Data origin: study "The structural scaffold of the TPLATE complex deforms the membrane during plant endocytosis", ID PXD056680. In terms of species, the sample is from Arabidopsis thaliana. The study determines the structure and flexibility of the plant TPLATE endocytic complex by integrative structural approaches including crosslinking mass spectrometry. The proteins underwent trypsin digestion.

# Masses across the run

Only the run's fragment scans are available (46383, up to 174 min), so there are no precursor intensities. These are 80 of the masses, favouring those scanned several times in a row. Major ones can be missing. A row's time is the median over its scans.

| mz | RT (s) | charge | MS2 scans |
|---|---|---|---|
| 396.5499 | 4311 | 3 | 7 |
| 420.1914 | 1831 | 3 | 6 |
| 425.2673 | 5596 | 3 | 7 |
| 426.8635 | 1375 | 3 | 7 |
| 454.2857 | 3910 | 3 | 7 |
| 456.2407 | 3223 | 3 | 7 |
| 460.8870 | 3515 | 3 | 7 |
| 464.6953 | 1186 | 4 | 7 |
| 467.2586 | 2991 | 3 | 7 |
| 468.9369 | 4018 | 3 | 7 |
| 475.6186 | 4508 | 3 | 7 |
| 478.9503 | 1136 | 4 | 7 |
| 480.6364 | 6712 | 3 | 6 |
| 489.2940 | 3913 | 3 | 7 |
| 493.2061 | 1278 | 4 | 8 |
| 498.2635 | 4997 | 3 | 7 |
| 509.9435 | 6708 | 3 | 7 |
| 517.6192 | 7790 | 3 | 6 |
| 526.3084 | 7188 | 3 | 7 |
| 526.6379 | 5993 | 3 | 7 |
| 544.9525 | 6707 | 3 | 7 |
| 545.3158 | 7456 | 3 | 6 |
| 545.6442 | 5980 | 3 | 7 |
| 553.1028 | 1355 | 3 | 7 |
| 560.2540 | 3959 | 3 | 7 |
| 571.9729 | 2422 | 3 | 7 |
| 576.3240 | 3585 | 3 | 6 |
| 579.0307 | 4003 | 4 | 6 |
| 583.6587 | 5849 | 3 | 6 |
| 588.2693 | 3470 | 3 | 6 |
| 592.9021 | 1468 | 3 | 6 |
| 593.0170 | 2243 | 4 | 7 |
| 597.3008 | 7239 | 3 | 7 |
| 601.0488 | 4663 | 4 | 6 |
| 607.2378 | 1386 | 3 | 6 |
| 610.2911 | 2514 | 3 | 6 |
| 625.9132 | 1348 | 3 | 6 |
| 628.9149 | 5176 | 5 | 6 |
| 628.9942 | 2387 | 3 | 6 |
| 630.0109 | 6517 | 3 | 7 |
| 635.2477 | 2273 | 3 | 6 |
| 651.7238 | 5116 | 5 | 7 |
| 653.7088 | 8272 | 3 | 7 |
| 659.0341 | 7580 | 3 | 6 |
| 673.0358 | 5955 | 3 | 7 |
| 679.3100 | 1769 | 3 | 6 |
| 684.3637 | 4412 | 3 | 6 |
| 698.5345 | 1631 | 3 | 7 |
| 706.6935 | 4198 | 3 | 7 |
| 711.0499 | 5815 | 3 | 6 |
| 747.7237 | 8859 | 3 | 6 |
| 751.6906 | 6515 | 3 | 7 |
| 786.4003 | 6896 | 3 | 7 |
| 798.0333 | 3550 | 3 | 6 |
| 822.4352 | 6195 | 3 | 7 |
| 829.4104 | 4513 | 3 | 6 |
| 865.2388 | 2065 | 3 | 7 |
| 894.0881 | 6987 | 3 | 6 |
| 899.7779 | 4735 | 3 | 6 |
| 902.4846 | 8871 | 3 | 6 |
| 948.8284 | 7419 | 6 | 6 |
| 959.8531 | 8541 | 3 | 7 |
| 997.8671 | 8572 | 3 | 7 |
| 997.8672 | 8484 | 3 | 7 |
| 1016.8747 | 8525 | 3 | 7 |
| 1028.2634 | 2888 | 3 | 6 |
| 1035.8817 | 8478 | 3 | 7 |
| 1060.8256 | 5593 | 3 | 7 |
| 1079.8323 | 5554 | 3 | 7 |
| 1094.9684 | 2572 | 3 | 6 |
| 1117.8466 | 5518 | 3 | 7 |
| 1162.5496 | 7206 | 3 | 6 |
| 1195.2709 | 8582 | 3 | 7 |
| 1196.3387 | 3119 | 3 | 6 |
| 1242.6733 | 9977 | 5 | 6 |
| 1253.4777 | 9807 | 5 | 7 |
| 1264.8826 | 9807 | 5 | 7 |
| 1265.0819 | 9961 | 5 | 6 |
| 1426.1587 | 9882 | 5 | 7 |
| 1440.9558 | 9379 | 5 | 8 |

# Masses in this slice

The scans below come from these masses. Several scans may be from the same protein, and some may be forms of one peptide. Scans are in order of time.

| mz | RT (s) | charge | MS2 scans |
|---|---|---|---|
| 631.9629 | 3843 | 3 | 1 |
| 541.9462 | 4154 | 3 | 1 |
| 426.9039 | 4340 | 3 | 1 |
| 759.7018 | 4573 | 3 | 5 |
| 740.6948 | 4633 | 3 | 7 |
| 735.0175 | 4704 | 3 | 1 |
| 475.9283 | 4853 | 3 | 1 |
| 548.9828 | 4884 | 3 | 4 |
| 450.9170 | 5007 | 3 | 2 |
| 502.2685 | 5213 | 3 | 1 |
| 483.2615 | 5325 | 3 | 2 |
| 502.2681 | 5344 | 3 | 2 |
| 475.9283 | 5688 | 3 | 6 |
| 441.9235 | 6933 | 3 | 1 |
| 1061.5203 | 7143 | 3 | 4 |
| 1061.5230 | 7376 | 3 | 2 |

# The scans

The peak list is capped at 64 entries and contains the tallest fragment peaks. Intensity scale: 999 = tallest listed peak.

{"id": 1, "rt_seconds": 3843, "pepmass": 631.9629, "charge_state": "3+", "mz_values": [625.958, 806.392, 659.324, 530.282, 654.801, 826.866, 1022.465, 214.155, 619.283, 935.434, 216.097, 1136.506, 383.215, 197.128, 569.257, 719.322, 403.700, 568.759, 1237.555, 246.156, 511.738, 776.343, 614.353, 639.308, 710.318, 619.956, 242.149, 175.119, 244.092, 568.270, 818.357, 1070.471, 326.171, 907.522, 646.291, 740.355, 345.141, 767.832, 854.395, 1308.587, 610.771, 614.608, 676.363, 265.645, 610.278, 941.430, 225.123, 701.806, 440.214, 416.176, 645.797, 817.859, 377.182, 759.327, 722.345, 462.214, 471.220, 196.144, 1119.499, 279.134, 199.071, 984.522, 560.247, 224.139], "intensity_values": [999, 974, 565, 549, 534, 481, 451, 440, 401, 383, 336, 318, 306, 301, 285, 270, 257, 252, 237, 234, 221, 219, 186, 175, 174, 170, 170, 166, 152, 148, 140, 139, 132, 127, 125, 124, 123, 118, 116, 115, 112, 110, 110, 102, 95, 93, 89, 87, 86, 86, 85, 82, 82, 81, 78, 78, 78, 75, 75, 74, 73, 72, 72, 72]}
Peptide call: QLTNEATNSEFEFHAR, probability 99%
Source protein: SH3 domain-containing protein (AXX17_At2g06100, A0A178VS05)
Fragment ions: y1 +R 175.119 | y2 +A 246.156 | y3 +H 383.215 | y4 +F 530.282 | y4(2+) 265.645 | y5 +E 659.324 | y6 +F 806.392 | y6(2+) 403.700 | y7 +E 935.434 | y8 +S 1022.465 | y8(2+) 511.738 | y9 +N 1136.506 | y9(2+) 568.759 | y10 +T 1237.555 | y10(2+) 619.283 | y11 +A 1308.587 | y11(2+) 654.801 | y12(2+) +E 719.322 | y13(2+) +N 776.343 | y14(2+) +T 826.866 | b2 +QL 242.149 | y9-17(2+) 560.247 | y10-18(2+) 610.278 | y10-17(2+) 610.771 | y11-18(2+) 645.797 | y11-17(2+) 646.291 | y12-18(2+) 710.318 | y13-17(2+) 767.832 | y14-18(2+) 817.859 | y14-17(2+) 818.357 | b2-18 224.139 | b2-17 225.123 | b3-17 326.171 | b4-17 440.214 | b5-18 568.270 | b5-17 569.257 | b6-18 639.308 | b7-18 740.355 | b8-18 854.395 | b9-18 941.430 | b10-18 1070.471 | a2 214.155 | precursor-18(3+) 625.958 | internal TN 216.097 | internal NE 244.092 | internal TNE 345.141 | internal TNEA 416.176

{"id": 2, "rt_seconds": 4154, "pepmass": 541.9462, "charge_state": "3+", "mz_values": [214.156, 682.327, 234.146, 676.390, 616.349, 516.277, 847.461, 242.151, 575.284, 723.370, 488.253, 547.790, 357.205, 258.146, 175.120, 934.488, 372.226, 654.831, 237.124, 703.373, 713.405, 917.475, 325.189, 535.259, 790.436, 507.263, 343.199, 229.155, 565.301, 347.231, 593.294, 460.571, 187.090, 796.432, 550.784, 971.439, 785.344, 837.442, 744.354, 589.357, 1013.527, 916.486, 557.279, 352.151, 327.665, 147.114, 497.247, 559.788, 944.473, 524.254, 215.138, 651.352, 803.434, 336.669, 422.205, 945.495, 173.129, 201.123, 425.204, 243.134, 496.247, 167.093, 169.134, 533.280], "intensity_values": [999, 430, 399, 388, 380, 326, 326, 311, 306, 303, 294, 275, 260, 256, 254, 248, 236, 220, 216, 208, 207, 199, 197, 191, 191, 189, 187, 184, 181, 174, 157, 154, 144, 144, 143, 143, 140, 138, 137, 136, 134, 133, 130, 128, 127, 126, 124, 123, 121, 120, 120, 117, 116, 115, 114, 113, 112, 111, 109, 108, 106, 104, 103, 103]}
Peptide call: (+57.02)-ALTYSPSGNSELLSK, probability 70%
Source protein: SH3 domain-containing protein (AXX17_At2g06100, A0A178VS05), if the peptide is right
Fragment ions: y1 +K 147.114 | y2 +S 234.146 | y3 +L 347.231 | y5 +EL 589.357 | y6 +S 676.390 | y7 +N 790.436 | y8 +G 847.461 | y9 +S 934.488 | y10(2+) +P 516.277 | y11(2+) +S 559.788 | b2 +(+57.02)-AL 242.151 | b3 +T 343.199 | b5 +YS 593.294 | y9-18 916.486 | y10-18 1013.527 | y10-18(2+) 507.263 | y11-18(2+) 550.784 | b3-18 325.189 | b4-18 488.253 | b5-18 575.284 | a2 214.156 | a5 565.301 | internal LS-28 173.129 | internal LS 201.123 | internal LT 215.138 | internal EL 243.134 | internal TYS 352.151

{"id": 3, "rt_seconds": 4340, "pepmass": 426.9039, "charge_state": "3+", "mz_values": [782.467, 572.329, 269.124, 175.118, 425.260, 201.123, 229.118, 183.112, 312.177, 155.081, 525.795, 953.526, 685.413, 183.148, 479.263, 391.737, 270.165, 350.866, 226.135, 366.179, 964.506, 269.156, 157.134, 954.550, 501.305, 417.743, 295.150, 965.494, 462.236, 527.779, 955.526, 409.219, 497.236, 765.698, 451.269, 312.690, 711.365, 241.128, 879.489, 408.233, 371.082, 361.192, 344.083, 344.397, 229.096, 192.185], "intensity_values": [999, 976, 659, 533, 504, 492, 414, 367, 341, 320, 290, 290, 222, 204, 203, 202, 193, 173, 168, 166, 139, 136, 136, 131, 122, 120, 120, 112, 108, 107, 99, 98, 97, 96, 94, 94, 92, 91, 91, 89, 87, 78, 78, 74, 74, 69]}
Peptide call: LDPGNPLFLHR, probability 99%
Source protein: SH3 domain-containing protein (AXX17_At2g06100, A0A178VS05)
Fragment ions: y1 +R 175.118 | y2 +H 312.177 | y3 +L 425.260 | y4 +F 572.329 | y5 +L 685.413 | y6 +P 782.467 | y6(2+) 391.737 | y8 +GN 953.526 | y9(2+) +P 525.795 | y9(3+) 350.866 | b2 +LD 229.118 | b5 +PGN 497.236 | y2-17 295.150 | y3-17 408.233 | y7-17 879.489 | a2 201.123 | internal PG 155.081 | internal PGN 269.124 | internal PGNP 366.179 | internal PGNPL 479.263

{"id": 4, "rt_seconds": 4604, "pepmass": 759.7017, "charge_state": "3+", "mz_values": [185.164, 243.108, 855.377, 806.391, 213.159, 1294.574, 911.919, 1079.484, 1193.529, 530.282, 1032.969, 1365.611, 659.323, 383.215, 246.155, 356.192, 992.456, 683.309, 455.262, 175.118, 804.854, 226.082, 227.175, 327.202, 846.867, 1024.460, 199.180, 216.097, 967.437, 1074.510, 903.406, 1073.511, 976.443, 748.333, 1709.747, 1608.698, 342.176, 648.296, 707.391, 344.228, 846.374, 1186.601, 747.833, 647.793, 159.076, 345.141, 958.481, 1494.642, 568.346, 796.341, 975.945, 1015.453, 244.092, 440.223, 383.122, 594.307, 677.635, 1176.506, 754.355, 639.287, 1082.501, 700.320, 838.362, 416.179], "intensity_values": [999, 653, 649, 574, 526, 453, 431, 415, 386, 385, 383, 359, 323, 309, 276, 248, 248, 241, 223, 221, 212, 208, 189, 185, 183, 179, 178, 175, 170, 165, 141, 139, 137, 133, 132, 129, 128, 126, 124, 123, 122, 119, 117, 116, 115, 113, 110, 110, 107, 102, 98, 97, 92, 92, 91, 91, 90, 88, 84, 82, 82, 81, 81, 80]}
Against scan 1, this peptide measures about 383.22 Da heavier. Recurring here: that scan's y1, y2, y3, y4, y5 and y6.
Peptide call: IVNQLTNEATNSE(+57.02)FEFHAR, probability 75%
Source protein: SH3 domain-containing protein (AXX17_At2g06100, A0A178VS05), if the peptide is right
Fragment ions: y1 +R 175.118 | y2 +A 246.155 | y3 +H 383.215 | y4 +F 530.282 | y5 +E 659.323 | y6 +F 806.391 | y7 +E(+57.02) 992.456 | y8 +S 1079.484 | y9 +N 1193.529 | y10 +T 1294.574 | y10(2+) 647.793 | y11 +A 1365.611 | y11(2+) 683.309 | y12 +E 1494.642 | y12(2+) 747.833 | y13 +N 1608.698 | y13(2+) 804.854 | y14 +T 1709.747 | y14(2+) 855.377 | y15(2+) +L 911.919 | y16(2+) +Q 975.945 | y17(2+) +N 1032.969 | y18(2+) +V 1082.501 | b2 +IV 213.159 | b3 +N 327.202 | b4 +Q 455.262 | b5 +L 568.346 | y9-17 1176.506 | y13-17(2+) 796.341 | y14-18(2+) 846.374 | y14-17(2+) 846.867 | y15-17(2+) 903.406 | y16-17(2+) 967.437 | y17-17(2+) 1024.460 | a2 185.164 | internal TN 216.097 | internal NE-18 226.082 | internal NQ 243.108 | internal NE 244.092 | internal VNQ 342.176 | internal TNE 345.141 | internal NQL 356.192 | internal TNEA 416.179 | y10(2+) M+1 648.296 | y12(2+) M+1 748.333 | y16(2+) M+1 976.443

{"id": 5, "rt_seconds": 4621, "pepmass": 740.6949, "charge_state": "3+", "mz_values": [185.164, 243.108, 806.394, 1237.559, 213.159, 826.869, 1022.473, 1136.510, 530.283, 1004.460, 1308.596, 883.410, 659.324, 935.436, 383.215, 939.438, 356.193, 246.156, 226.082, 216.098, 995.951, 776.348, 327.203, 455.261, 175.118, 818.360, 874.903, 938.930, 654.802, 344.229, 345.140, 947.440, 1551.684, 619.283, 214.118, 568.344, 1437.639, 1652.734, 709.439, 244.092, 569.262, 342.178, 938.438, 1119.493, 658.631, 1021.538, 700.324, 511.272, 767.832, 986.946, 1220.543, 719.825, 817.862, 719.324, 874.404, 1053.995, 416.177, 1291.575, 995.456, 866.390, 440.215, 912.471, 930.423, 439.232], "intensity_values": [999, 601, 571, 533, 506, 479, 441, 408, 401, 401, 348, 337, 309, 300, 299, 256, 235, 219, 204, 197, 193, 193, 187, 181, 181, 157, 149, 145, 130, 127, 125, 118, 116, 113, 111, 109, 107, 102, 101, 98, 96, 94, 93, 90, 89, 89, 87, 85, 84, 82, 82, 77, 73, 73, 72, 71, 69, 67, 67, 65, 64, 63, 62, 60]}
Compared with scan 1, the neutral mass is about 326.20 Da heavier. Recurring here: that scan's y9, y10, y10(2+), y11, y11(2+), y12(2+), y13(2+) and y14(2+). Moved by the same mass: scan 1's b2 to 568.344 (b5 here).
Peptide call: IVNQLTNEATNSEFEFHAR, probability 99%
Source protein: SH3 domain-containing protein (AXX17_At2g06100, A0A178VS05)
Fragment ions: y1 +R 175.118 | y2 +A 246.156 | y3 +H 383.215 | y4 +F 530.283 | y5 +E 659.324 | y6 +F 806.394 | y7 +E 935.436 | y8 +S 1022.473 | y9 +N 1136.510 | y10 +T 1237.559 | y10(2+) 619.283 | y11 +A 1308.596 | y11(2+) 654.802 | y12 +E 1437.639 | y12(2+) 719.324 | y13 +N 1551.684 | y13(2+) 776.348 | y14 +T 1652.734 | y14(2+) 826.869 | y15(2+) +L 883.410 | y16(2+) +Q 947.440 | y17(2+) +N 1004.460 | y18(2+) +V 1053.995 | b2 +IV 213.159 | b3 +N 327.203 | b4 +Q 455.261 | b5 +L 568.344 | b8 +TNE 912.471 | y9-17 1119.493 | y10-17 1220.543 | y11-17 1291.575 | y13-17(2+) 767.832 | y14-18(2+) 817.862 | y14-17(2+) 818.360 | y15-18(2+) 874.404 | y15-17(2+) 874.903 | y16-18(2+) 938.438 | y16-17(2+) 938.930 | y17-18(2+) 995.456 | y17-17(2+) 995.951 | a2 185.164 | internal VN 214.118 | internal TN 216.098 | internal NE-18 226.082 | internal NQ 243.108 | internal NE 244.092 | internal VNQ 342.178 | internal TNE 345.140 | internal NQL 356.193 | internal TNEA 416.177 | y12(2+) M+1 719.825 | y16-17(2+) M+1 939.438

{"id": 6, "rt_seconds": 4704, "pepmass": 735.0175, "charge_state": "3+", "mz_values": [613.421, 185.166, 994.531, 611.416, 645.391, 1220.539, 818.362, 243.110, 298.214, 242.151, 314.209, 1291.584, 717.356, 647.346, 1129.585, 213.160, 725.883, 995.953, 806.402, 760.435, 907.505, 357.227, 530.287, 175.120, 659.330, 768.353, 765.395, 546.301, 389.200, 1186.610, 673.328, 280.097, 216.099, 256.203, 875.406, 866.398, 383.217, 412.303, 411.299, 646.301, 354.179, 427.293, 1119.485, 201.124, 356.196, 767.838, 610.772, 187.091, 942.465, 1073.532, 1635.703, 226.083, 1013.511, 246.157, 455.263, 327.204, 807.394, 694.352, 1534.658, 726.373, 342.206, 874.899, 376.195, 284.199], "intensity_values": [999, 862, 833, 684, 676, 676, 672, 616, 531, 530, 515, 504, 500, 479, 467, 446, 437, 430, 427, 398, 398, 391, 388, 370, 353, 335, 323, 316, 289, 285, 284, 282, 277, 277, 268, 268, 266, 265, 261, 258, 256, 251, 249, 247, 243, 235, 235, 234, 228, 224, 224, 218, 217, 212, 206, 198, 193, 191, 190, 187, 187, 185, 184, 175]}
Against scan 5, the neutral mass is about 17.03 Da lighter. The peaks in common include scan 5's b3, b4, y1, y2, y3, y4, y5 and y6. Shifted by that mass, divided by the ion's charge: that scan's y9 to 1119.485, y10 to 1220.539, y10(2+) to 610.772, y11 to 1291.584, y11(2+) to 646.301.
Peptide call: IVNQLTNEATN(-17.03)SEFEFHAR, probability 70%
Source protein: SH3 domain-containing protein (AXX17_At2g06100, A0A178VS05), if the peptide is right
Fragment ions: y1 +R 175.120 | y2 +A 246.157 | y3 +H 383.217 | y4 +F 530.287 | y5 +E 659.330 | y6 +F 806.402 | y9 +N(-17.03)SE 1119.485 | y10 +T 1220.539 | y10(2+) 610.772 | y11 +A 1291.584 | y11(2+) 646.301 | y13 +NE 1534.658 | y13(2+) 767.838 | y14 +T 1635.703 | y14(2+) 818.362 | y15(2+) +L 874.899 | y17(2+) +NQ 995.953 | b2 +IV 213.160 | b3 +N 327.204 | b4 +Q 455.263 | y15-17(2+) 866.398 | a2 185.166 | internal NQL 356.196 | y15(2+) M+1 875.406

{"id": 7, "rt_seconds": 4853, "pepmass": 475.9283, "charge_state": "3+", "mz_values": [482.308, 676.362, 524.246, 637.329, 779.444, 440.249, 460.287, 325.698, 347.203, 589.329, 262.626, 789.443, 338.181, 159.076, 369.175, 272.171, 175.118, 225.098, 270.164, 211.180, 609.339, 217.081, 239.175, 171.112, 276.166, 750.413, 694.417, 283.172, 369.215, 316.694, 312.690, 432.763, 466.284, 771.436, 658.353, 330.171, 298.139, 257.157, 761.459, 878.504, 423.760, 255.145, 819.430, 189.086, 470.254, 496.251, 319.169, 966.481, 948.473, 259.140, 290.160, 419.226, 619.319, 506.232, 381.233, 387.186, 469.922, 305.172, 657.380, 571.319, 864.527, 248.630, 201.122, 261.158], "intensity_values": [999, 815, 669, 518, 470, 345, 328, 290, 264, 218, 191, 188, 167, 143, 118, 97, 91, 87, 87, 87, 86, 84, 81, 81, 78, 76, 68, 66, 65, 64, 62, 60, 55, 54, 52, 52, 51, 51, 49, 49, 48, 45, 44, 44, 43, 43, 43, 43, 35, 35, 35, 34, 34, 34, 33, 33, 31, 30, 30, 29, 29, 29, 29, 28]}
Peptide call: HSLE(+57.02)ILSELATR, probability 90%
Source protein: SH3 domain-containing protein (AXX17_At2g06100, A0A178VS05)
Fragment ions: y1 +R 175.118 | y2 +T 276.166 | y3 +A 347.203 | y4 +L 460.287 | y5 +E 589.329 | y6 +S 676.362 | y7 +L 789.443 | b2 +HS 225.098 | b3 +L 338.181 | b4 +E(+57.02) 524.246 | b4(2+) 262.626 | b5 +I 637.329 | b5(2+) 319.169 | b6 +L 750.413 | b7(2+) +S 419.226 | b8 +E 966.481 | y2-17 259.140 | y5-18 571.319 | y6-18 658.353 | y6-17(2+) 330.171 | y7-18 771.436 | b4-18 506.232 | b5-18 619.319 | b7-18 819.430 | b8-18 948.473 | a4 496.251 | a5 609.339 | precursor-18(3+) 469.922 | precursor-17(3+) 470.254 | internal SE-28 189.086 | internal SL 201.122 | internal SE 217.081 | internal SLE(+57.02)-18 369.175 | internal SLE(+57.02) 387.186

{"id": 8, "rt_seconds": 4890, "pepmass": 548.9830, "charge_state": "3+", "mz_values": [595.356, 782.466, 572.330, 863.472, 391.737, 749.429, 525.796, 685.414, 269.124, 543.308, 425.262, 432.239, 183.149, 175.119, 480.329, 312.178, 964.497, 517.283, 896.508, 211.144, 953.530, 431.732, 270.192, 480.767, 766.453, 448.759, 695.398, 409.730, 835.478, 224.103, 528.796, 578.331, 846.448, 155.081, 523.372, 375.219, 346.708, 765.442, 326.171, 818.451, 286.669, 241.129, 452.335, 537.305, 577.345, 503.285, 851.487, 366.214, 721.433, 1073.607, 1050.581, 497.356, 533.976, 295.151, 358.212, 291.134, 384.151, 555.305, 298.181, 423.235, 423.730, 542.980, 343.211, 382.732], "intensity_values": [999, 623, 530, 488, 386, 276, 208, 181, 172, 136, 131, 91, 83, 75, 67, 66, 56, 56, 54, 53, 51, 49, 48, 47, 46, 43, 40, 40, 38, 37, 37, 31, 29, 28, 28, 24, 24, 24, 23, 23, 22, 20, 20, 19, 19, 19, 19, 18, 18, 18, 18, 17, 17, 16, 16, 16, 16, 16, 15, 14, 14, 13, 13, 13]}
Against scan 3, this peptide measures about 366.24 Da heavier. Shared peaks include that scan's y2, y3, y4, y5, y6, y6(2+), y8 and y9(2+). Shifted by that mass: scan 3's b2 to 595.356 (b5 here), b5 to 863.472 (b8 here).
Peptide call: RLPLDPGNPLFLHR, probability 99%
Source protein: SH3 domain-containing protein (AXX17_At2g06100, A0A178VS05)
Fragment ions: y1 +R 175.119 | y2 +H 312.178 | y3 +L 425.262 | y4 +F 572.330 | y4(2+) 286.669 | y5 +L 685.414 | y5(2+) 343.211 | y6 +P 782.466 | y6(2+) 391.737 | y7 +N 896.508 | y7(2+) 448.759 | y8 +G 953.530 | y9 +P 1050.581 | y9(2+) 525.796 | b2 +RL 270.192 | b4 +PL 480.329 | b5 +D 595.356 | b5(2+) 298.181 | b6(2+) +P 346.708 | b7 +G 749.429 | b7(2+) 375.219 | b8 +N 863.472 | b8(2+) 432.239 | b9(2+) +P 480.767 | b10 +L 1073.607 | b10(2+) 537.305 | y2-17 295.151 | y4-17 555.305 | y6-17 765.442 | y9-17(2+) 517.283 | b5-18 577.345 | b5-17 578.331 | b7-18(2+) 366.214 | b8-17 846.448 | b8-18(2+) 423.235 | b8-17(2+) 423.730 | b10-17(2+) 528.796 | a4 452.335 | a7 721.433 | a8 835.478 | precursor-18(3+) 542.980 | precursor-17(3+) 543.308 | internal PG 155.081 | internal LP-28 183.149 | internal LP 211.144 | internal PGN 269.124 | internal PLD 326.171 | internal PLF 358.212 | internal DPGN 384.151

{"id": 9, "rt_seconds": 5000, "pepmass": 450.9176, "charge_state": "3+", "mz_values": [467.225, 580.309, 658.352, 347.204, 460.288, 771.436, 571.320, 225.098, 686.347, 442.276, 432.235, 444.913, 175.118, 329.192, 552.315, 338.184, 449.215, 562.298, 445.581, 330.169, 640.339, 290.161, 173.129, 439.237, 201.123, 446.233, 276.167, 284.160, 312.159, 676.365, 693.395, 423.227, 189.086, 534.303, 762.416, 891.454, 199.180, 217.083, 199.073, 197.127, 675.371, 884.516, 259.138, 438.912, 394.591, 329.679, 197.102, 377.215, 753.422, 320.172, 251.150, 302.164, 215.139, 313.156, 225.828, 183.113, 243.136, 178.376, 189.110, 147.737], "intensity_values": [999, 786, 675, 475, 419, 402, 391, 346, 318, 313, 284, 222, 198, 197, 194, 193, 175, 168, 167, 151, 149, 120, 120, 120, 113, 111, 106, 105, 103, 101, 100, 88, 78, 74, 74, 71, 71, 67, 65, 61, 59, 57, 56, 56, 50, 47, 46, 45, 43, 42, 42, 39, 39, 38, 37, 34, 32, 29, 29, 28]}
Compared with scan 7, the neutral mass is about 75.03 Da lighter. Recurring here: scan 7's b2, b3, y1, y2, y3 and y4. Moved by the same mass: that scan's b8 to 891.454.
Peptide call: HSLEILSE(-18.01)LATR, probability 80%; alternatively HSLEILS(-18.01)ELATR, probability 5%
The doubt is over which residue is modified.
Source protein: SH3 domain-containing protein (AXX17_At2g06100, A0A178VS05)
Fragment ions for the leading candidate: y1 +R 175.118 | y2 +T 276.167 | y3 +A 347.204 | y4 +L 460.288 | y5 +E(-18.01) 571.320 | y6 +S 658.352 | y6(2+) 329.679 | y7 +L 771.436 | y8 +I 884.516 | b2 +HS 225.098 | b3 +L 338.184 | b4 +E 467.225 | b5 +I 580.309 | b6 +L 693.395 | b8 +SE(-18.01) 891.454 | b8(2+) 446.233 | y2-17 259.138 | y3-18 329.192 | y4-18 442.276 | y6-18 640.339 | y7-18 753.422 | y7-18(2+) 377.215 | b3-18 320.172 | b4-18 449.215 | b5-18 562.298 | b7-18 762.416 | a2 197.102 | a5 552.315 | precursor-18(3+) 444.913 | internal SL-28 173.129 | internal SL-18 183.113 | internal SE(-18.01) 199.073 | internal SL 201.123 | internal LE-28 215.139 | internal LE 243.136

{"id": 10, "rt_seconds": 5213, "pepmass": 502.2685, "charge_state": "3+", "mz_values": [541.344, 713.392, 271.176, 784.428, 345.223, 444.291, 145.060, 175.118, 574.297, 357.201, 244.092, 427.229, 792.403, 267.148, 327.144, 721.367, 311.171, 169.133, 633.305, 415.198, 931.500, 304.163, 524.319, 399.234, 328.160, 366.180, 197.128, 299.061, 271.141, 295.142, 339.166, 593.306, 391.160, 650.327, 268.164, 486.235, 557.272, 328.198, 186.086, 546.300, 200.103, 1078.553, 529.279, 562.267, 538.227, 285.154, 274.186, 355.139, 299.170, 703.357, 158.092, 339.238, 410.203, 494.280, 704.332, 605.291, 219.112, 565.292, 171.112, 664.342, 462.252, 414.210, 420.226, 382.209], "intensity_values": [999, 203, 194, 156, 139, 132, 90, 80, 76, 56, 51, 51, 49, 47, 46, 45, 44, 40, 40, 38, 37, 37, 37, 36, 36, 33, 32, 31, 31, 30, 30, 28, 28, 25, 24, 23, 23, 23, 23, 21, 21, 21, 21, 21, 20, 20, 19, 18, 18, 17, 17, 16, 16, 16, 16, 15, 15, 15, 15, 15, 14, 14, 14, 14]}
Peptide call: AAQGVFFAD(+57.02)PVAVR, probability 90%
Source protein: SH3 domain-containing protein (AXX17_At2g06100, A0A178VS05)
Fragment ions: y1 +R 175.118 | y2 +V 274.186 | y3 +A 345.223 | y4 +V 444.291 | y5 +P 541.344 | y5(2+) 271.176 | y6 +D(+57.02) 713.392 | y6(2+) 357.201 | y7 +A 784.428 | y8 +F 931.500 | b3 +AAQ 271.141 | b4 +G 328.160 | b5 +V 427.229 | b6 +F 574.297 | b7 +F 721.367 | b8 +A 792.403 | y1-17 158.092 | y3-17 328.198 | y5-17 524.319 | b5-17 410.203 | b6-17 557.272 | b7-18 703.357 | b7-17 704.332 | a5 399.234 | a6 546.300 | internal PV-28 169.133 | internal VA 171.112 | internal QG 186.086 | internal PV 197.128 | internal AQ 200.103 | internal FA 219.112 | internal AD(+57.02) 244.092 | internal FF-28 267.148 | internal PVA 268.164 | internal QGV 285.154 | internal FF 295.142 | internal GVF 304.163 | internal FFA 366.180 | internal FAD(+57.02) 391.160 | internal FFAD(+57.02) 538.227

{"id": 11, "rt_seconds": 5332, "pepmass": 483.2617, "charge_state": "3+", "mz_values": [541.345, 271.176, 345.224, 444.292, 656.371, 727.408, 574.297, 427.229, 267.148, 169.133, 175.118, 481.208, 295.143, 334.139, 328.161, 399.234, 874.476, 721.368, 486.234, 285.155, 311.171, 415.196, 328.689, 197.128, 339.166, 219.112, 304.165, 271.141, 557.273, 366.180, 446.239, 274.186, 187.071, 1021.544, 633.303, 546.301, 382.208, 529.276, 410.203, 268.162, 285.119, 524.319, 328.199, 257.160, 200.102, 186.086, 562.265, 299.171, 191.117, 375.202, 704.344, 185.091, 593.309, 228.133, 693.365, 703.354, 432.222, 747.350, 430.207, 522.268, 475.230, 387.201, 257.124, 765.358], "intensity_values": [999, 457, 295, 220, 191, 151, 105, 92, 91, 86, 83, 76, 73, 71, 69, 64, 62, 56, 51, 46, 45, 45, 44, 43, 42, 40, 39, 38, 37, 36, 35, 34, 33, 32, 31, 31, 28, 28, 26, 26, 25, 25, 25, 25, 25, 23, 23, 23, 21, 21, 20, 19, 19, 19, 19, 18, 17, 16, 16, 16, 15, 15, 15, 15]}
Relative to scan 10, this peptide measures about 57.02 Da lighter. Recurring here: scan 10's b6, b7, y1, y2, y3, y4, y5 and y5(2+). Shifted by that mass, divided by the ion's charge: scan 10's y6 to 656.371, y6(2+) to 328.689, y7 to 727.408, y8 to 874.476.
Peptide call: AAQGVFFADPVAVR, probability 99%
Source protein: SH3 domain-containing protein (AXX17_At2g06100, A0A178VS05)
Fragment ions: y1 +R 175.118 | y2 +V 274.186 | y3 +A 345.224 | y4 +V 444.292 | y5 +P 541.345 | y5(2+) 271.176 | y6 +D 656.371 | y6(2+) 328.689 | y7 +A 727.408 | y8 +F 874.476 | y9 +F 1021.544 | b3 +AAQ 271.141 | b4 +G 328.161 | b5 +V 427.229 | b6 +F 574.297 | b7 +F 721.368 | y2-17 257.160 | y3-17 328.199 | y5-17 524.319 | b5-17 410.203 | b6-17 557.273 | b7-18 703.354 | b7-17 704.344 | a5 399.234 | a6 546.301 | internal PV-28 169.133 | internal QG 186.086 | internal AD 187.071 | internal FA-28 191.117 | internal PV 197.128 | internal AQ 200.102 | internal FA 219.112 | internal AQG 257.124 | internal FF-28 267.148 | internal PVA 268.162 | internal QGV 285.155 | internal FF 295.143 | internal GVF 304.165 | internal FAD 334.139 | internal FFA 366.180 | internal QGVF 432.222 | internal FFAD 481.208

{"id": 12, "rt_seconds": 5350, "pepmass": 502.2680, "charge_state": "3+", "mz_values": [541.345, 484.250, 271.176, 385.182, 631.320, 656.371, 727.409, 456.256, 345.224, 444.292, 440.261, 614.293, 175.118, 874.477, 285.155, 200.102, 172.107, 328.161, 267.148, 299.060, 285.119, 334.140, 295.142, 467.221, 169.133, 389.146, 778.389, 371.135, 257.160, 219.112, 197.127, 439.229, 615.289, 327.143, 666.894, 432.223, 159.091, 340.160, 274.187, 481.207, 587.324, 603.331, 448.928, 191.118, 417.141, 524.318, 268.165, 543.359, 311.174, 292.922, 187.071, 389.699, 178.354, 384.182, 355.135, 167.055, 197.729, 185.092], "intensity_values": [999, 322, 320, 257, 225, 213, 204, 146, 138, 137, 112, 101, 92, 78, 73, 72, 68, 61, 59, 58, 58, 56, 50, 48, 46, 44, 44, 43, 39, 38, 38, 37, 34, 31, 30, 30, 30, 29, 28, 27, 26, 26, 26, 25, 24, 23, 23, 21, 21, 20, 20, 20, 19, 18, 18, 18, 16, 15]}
The same precursor as scan 10, but 2 min later. A modification may sit on another residue here, which would move the fragments between the two sites. Recurring here: scan 10's y1, y2, y3, y4, y5 and y5(2+).
Peptide call: (+57.02)-AAQGVFFADPVAVR, probability 75%
Source protein: SH3 domain-containing protein (AXX17_At2g06100, A0A178VS05), if the peptide is right
Fragment ions: y1 +R 175.118 | y2 +V 274.187 | y3 +A 345.224 | y4 +V 444.292 | y5 +P 541.345 | y5(2+) 271.176 | y6 +D 656.371 | y7 +A 727.409 | y8 +F 874.477 | b2 +(+57.02)-AA 200.102 | b3 +Q 328.161 | b4 +G 385.182 | b5 +V 484.250 | b6 +F 631.320 | b7 +F 778.389 | y2-17 257.160 | y5-17 524.318 | b5-17 467.221 | b6-17 614.293 | a2 172.107 | a5 456.256 | internal PV-28 169.133 | internal AD 187.071 | internal FA-28 191.118 | internal PV 197.127 | internal FA 219.112 | internal FF-28 267.148 | internal PVA 268.165 | internal QGV 285.155 | internal FF 295.142 | internal FAD 334.140 | internal QGVF 432.223 | internal FFAD 481.207

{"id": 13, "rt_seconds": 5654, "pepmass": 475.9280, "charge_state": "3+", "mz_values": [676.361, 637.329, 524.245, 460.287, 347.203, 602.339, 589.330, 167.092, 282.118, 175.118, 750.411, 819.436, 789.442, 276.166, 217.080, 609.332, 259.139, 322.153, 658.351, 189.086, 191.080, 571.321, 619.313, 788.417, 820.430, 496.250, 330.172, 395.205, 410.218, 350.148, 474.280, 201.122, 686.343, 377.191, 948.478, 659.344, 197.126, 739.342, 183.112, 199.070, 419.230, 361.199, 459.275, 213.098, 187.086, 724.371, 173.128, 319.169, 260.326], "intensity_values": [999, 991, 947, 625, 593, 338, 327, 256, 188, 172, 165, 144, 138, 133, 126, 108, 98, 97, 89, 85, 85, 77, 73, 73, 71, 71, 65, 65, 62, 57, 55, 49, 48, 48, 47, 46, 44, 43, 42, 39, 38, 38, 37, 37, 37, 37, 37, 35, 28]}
Same precursor as scan 7, but 13 min later. A modification may sit on another residue here, which would move the fragments between the two sites. Recurring here: that scan's b7(2+), y1, y2, y3, y4, y5, y6 and y7.
Peptide call: H(+57.02)SLEILSELATR, probability 60%; alternatively (+57.02)-HSLEILSELATR, probability 10%
The doubt is over which residue is modified.
Source protein: SH3 domain-containing protein (AXX17_At2g06100, A0A178VS05), if the peptide is right
Fragment ions for the leading candidate: y1 +R 175.118 | y2 +T 276.166 | y3 +A 347.203 | y4 +L 460.287 | y5 +E 589.330 | y6 +S 676.361 | y7 +L 789.442 | b2 +H(+57.02)S 282.118 | b3 +L 395.205 | b4 +E 524.245 | b5 +I 637.329 | b5(2+) 319.169 | b6 +L 750.411 | b7(2+) +S 419.230 | y2-17 259.139 | y5-18 571.321 | y6-18 658.351 | b3-18 377.191 | b5-18 619.313 | b7-18 819.436 | b7-18(2+) 410.218 | b8-18 948.478 | a1 167.092 | a4 496.250 | a5 609.332 | internal SL-28 173.128 | internal SL-18 183.112 | internal SE-28 189.086 | internal SE-18 199.070 | internal SL 201.122 | internal SE 217.080

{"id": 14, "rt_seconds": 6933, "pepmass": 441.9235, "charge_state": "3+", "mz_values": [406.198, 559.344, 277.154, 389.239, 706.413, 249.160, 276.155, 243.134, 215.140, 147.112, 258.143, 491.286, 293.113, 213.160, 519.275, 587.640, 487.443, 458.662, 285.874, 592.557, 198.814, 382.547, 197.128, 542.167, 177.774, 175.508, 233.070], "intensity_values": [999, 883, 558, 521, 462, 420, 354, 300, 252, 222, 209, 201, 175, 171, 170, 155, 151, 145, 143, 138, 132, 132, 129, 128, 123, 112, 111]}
Peptide call: LYEIVFGILEK, probability 99%
Source protein: SH3 domain-containing protein (AXX17_At2g06100, A0A178VS05)
Fragment ions: y1 +K 147.112 | y2 +E 276.155 | y3 +L 389.239 | y5 +GI 559.344 | y6 +F 706.413 | b2 +LY 277.154 | b3 +E 406.198 | b4 +I 519.275 | y2-18 258.143 | a2 249.160 | a4 491.286 | internal IV 213.160 | internal EI-28 215.140 | internal EI 243.134 | internal YE 293.113

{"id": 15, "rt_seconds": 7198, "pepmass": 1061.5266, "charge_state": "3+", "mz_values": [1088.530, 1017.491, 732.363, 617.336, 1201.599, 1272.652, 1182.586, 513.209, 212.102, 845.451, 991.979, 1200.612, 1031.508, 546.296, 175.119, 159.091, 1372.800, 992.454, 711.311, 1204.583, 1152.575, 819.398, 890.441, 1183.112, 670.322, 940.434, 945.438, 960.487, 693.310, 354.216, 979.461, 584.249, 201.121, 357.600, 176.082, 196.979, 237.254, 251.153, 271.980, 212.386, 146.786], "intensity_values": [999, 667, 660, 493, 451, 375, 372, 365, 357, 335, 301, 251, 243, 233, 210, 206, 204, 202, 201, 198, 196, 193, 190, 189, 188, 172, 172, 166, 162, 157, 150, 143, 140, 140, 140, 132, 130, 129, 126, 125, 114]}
Peptide call: ILSDTGMTPGGGIPTPNWDALAD(+57.02)IDAGGGVTR, probability 40%
Source protein: SH3 domain-containing protein (AXX17_At2g06100, A0A178VS05), if the peptide is right
Fragment ions: y1 +R 175.119 | y6 546.296 | y7 +A 617.336 | y8 +D 732.363 | y9 +I 845.451 | y10 +D(+57.02) 1017.491 | y11 +A 1088.530 | y12 +L 1201.599 | y13 +A 1272.652 | y19(2+) 991.979 | y24(2+) 1182.586 | b8 819.398 | b13 1200.612 | internal PN 212.102 | internal PNWD 513.209 | internal PNWDA 584.249 | internal PTPNWD 711.311 | imm W 159.091

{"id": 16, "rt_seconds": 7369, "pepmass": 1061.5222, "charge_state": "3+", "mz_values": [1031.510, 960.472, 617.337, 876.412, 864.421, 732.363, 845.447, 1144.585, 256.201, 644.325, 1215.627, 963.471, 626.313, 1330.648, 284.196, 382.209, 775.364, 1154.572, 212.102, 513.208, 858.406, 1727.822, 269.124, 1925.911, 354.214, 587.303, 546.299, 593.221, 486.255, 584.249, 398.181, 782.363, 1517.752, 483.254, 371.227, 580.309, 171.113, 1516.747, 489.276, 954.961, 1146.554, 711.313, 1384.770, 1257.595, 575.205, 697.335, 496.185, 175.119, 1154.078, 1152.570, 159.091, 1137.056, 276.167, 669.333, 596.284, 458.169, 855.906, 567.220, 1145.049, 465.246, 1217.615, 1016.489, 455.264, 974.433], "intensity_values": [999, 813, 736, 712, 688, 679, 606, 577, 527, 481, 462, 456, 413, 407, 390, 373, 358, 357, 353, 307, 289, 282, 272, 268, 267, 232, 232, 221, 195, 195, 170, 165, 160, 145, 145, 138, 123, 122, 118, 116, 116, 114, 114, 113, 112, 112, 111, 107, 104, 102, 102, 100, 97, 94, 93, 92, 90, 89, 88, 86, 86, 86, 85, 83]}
Peptide call: (+57.02)-ILSDTGMTPGGGIPTPNWDALADIDAGGGVTR, probability 90%
Source protein: SH3 domain-containing protein (AXX17_At2g06100, A0A178VS05)
Fragment ions: y1 +R 175.119 | y2 +T 276.167 | y5 +GGV 489.276 | y6 +G 546.299 | y7 +A 617.337 | y8 +D 732.363 | y9 +I 845.447 | y10 +D 960.472 | y11 +A 1031.510 | y12 +L 1144.585 | y13 +A 1215.627 | y14 +D 1330.648 | y15 +W 1516.747 | y17 +PN 1727.822 | y17(2+) 864.421 | y19(2+) +PT 963.471 | y24(2+) 1154.078 | b1 +(+57.02)-I 171.113 | b2 +L 284.196 | b3 +S 371.227 | b4 +D 486.255 | b5 +T 587.303 | b6 +G 644.325 | b7 +M 775.364 | b8 +T 876.412 | y17-17(2+) 855.906 | y19-17(2+) 954.961 | b6-18 626.313 | b8-18 858.406 | a2 256.201 | internal PN 212.102 | internal PGGG 269.124 | internal PGGGI 382.209 | internal PNW 398.181 | internal PNWD 513.208 | internal PNWDA 584.249 | internal PTPNW 596.284 | internal PTPNWD 711.313 | imm W 159.091 | y15 M+1 1517.752

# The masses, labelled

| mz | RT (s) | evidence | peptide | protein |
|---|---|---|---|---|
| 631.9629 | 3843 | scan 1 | QLTNEATNSEFEFHAR | SH3 domain-containing protein (A0A178VS05) |
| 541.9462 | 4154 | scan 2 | (+57.02)-ALTYSPSGNSELLSK (uncertain) | SH3 domain-containing protein (A0A178VS05), if the peptide is right |
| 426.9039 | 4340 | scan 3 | LDPGNPLFLHR | SH3 domain-containing protein (A0A178VS05) |
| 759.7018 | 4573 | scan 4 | IVNQLTNEATNSE(+57.02)FEFHAR (uncertain) | SH3 domain-containing protein (A0A178VS05), if the peptide is right |
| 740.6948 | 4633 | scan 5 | IVNQLTNEATNSEFEFHAR | SH3 domain-containing protein (A0A178VS05) |
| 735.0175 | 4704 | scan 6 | IVNQLTNEATN(-17.03)SEFEFHAR (uncertain) | SH3 domain-containing protein (A0A178VS05), if the peptide is right |
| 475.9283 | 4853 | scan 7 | HSLE(+57.02)ILSELATR | SH3 domain-containing protein (A0A178VS05) |
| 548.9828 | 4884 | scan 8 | RLPLDPGNPLFLHR | SH3 domain-containing protein (A0A178VS05) |
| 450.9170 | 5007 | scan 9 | HSLEILSE(-18.01)LATR (site uncertain) | SH3 domain-containing protein (A0A178VS05) |
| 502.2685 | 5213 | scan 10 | AAQGVFFAD(+57.02)PVAVR | SH3 domain-containing protein (A0A178VS05) |
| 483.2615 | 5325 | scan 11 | AAQGVFFADPVAVR | SH3 domain-containing protein (A0A178VS05) |
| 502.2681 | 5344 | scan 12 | (+57.02)-AAQGVFFADPVAVR (uncertain) | SH3 domain-containing protein (A0A178VS05), if the peptide is right |
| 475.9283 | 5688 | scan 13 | H(+57.02)SLEILSELATR (uncertain) | SH3 domain-containing protein (A0A178VS05), if the peptide is right |
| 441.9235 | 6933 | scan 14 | LYEIVFGILEK | SH3 domain-containing protein (A0A178VS05) |
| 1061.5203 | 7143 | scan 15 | ILSDTGMTPGGGIPTPNWDALAD(+57.02)IDAGGGVTR (only a guess) | SH3 domain-containing protein (A0A178VS05), if the peptide is right |
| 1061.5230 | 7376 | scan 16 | (+57.02)-ILSDTGMTPGGGIPTPNWDALADIDAGGGVTR | SH3 domain-containing protein (A0A178VS05) |

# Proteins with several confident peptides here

- Scans 1, 3, 5, 7, 8, 9, 10, 11, 14 and 16: 8 peptides of SH3 domain-containing protein (AXX17_At2g06100, A0A178VS05). These scans cover residues 171-202, 209-227, 249-259 and 297-336 of its 1196 residues. Scans 2, 4, 6, 12, 13 and 15 may belong here too.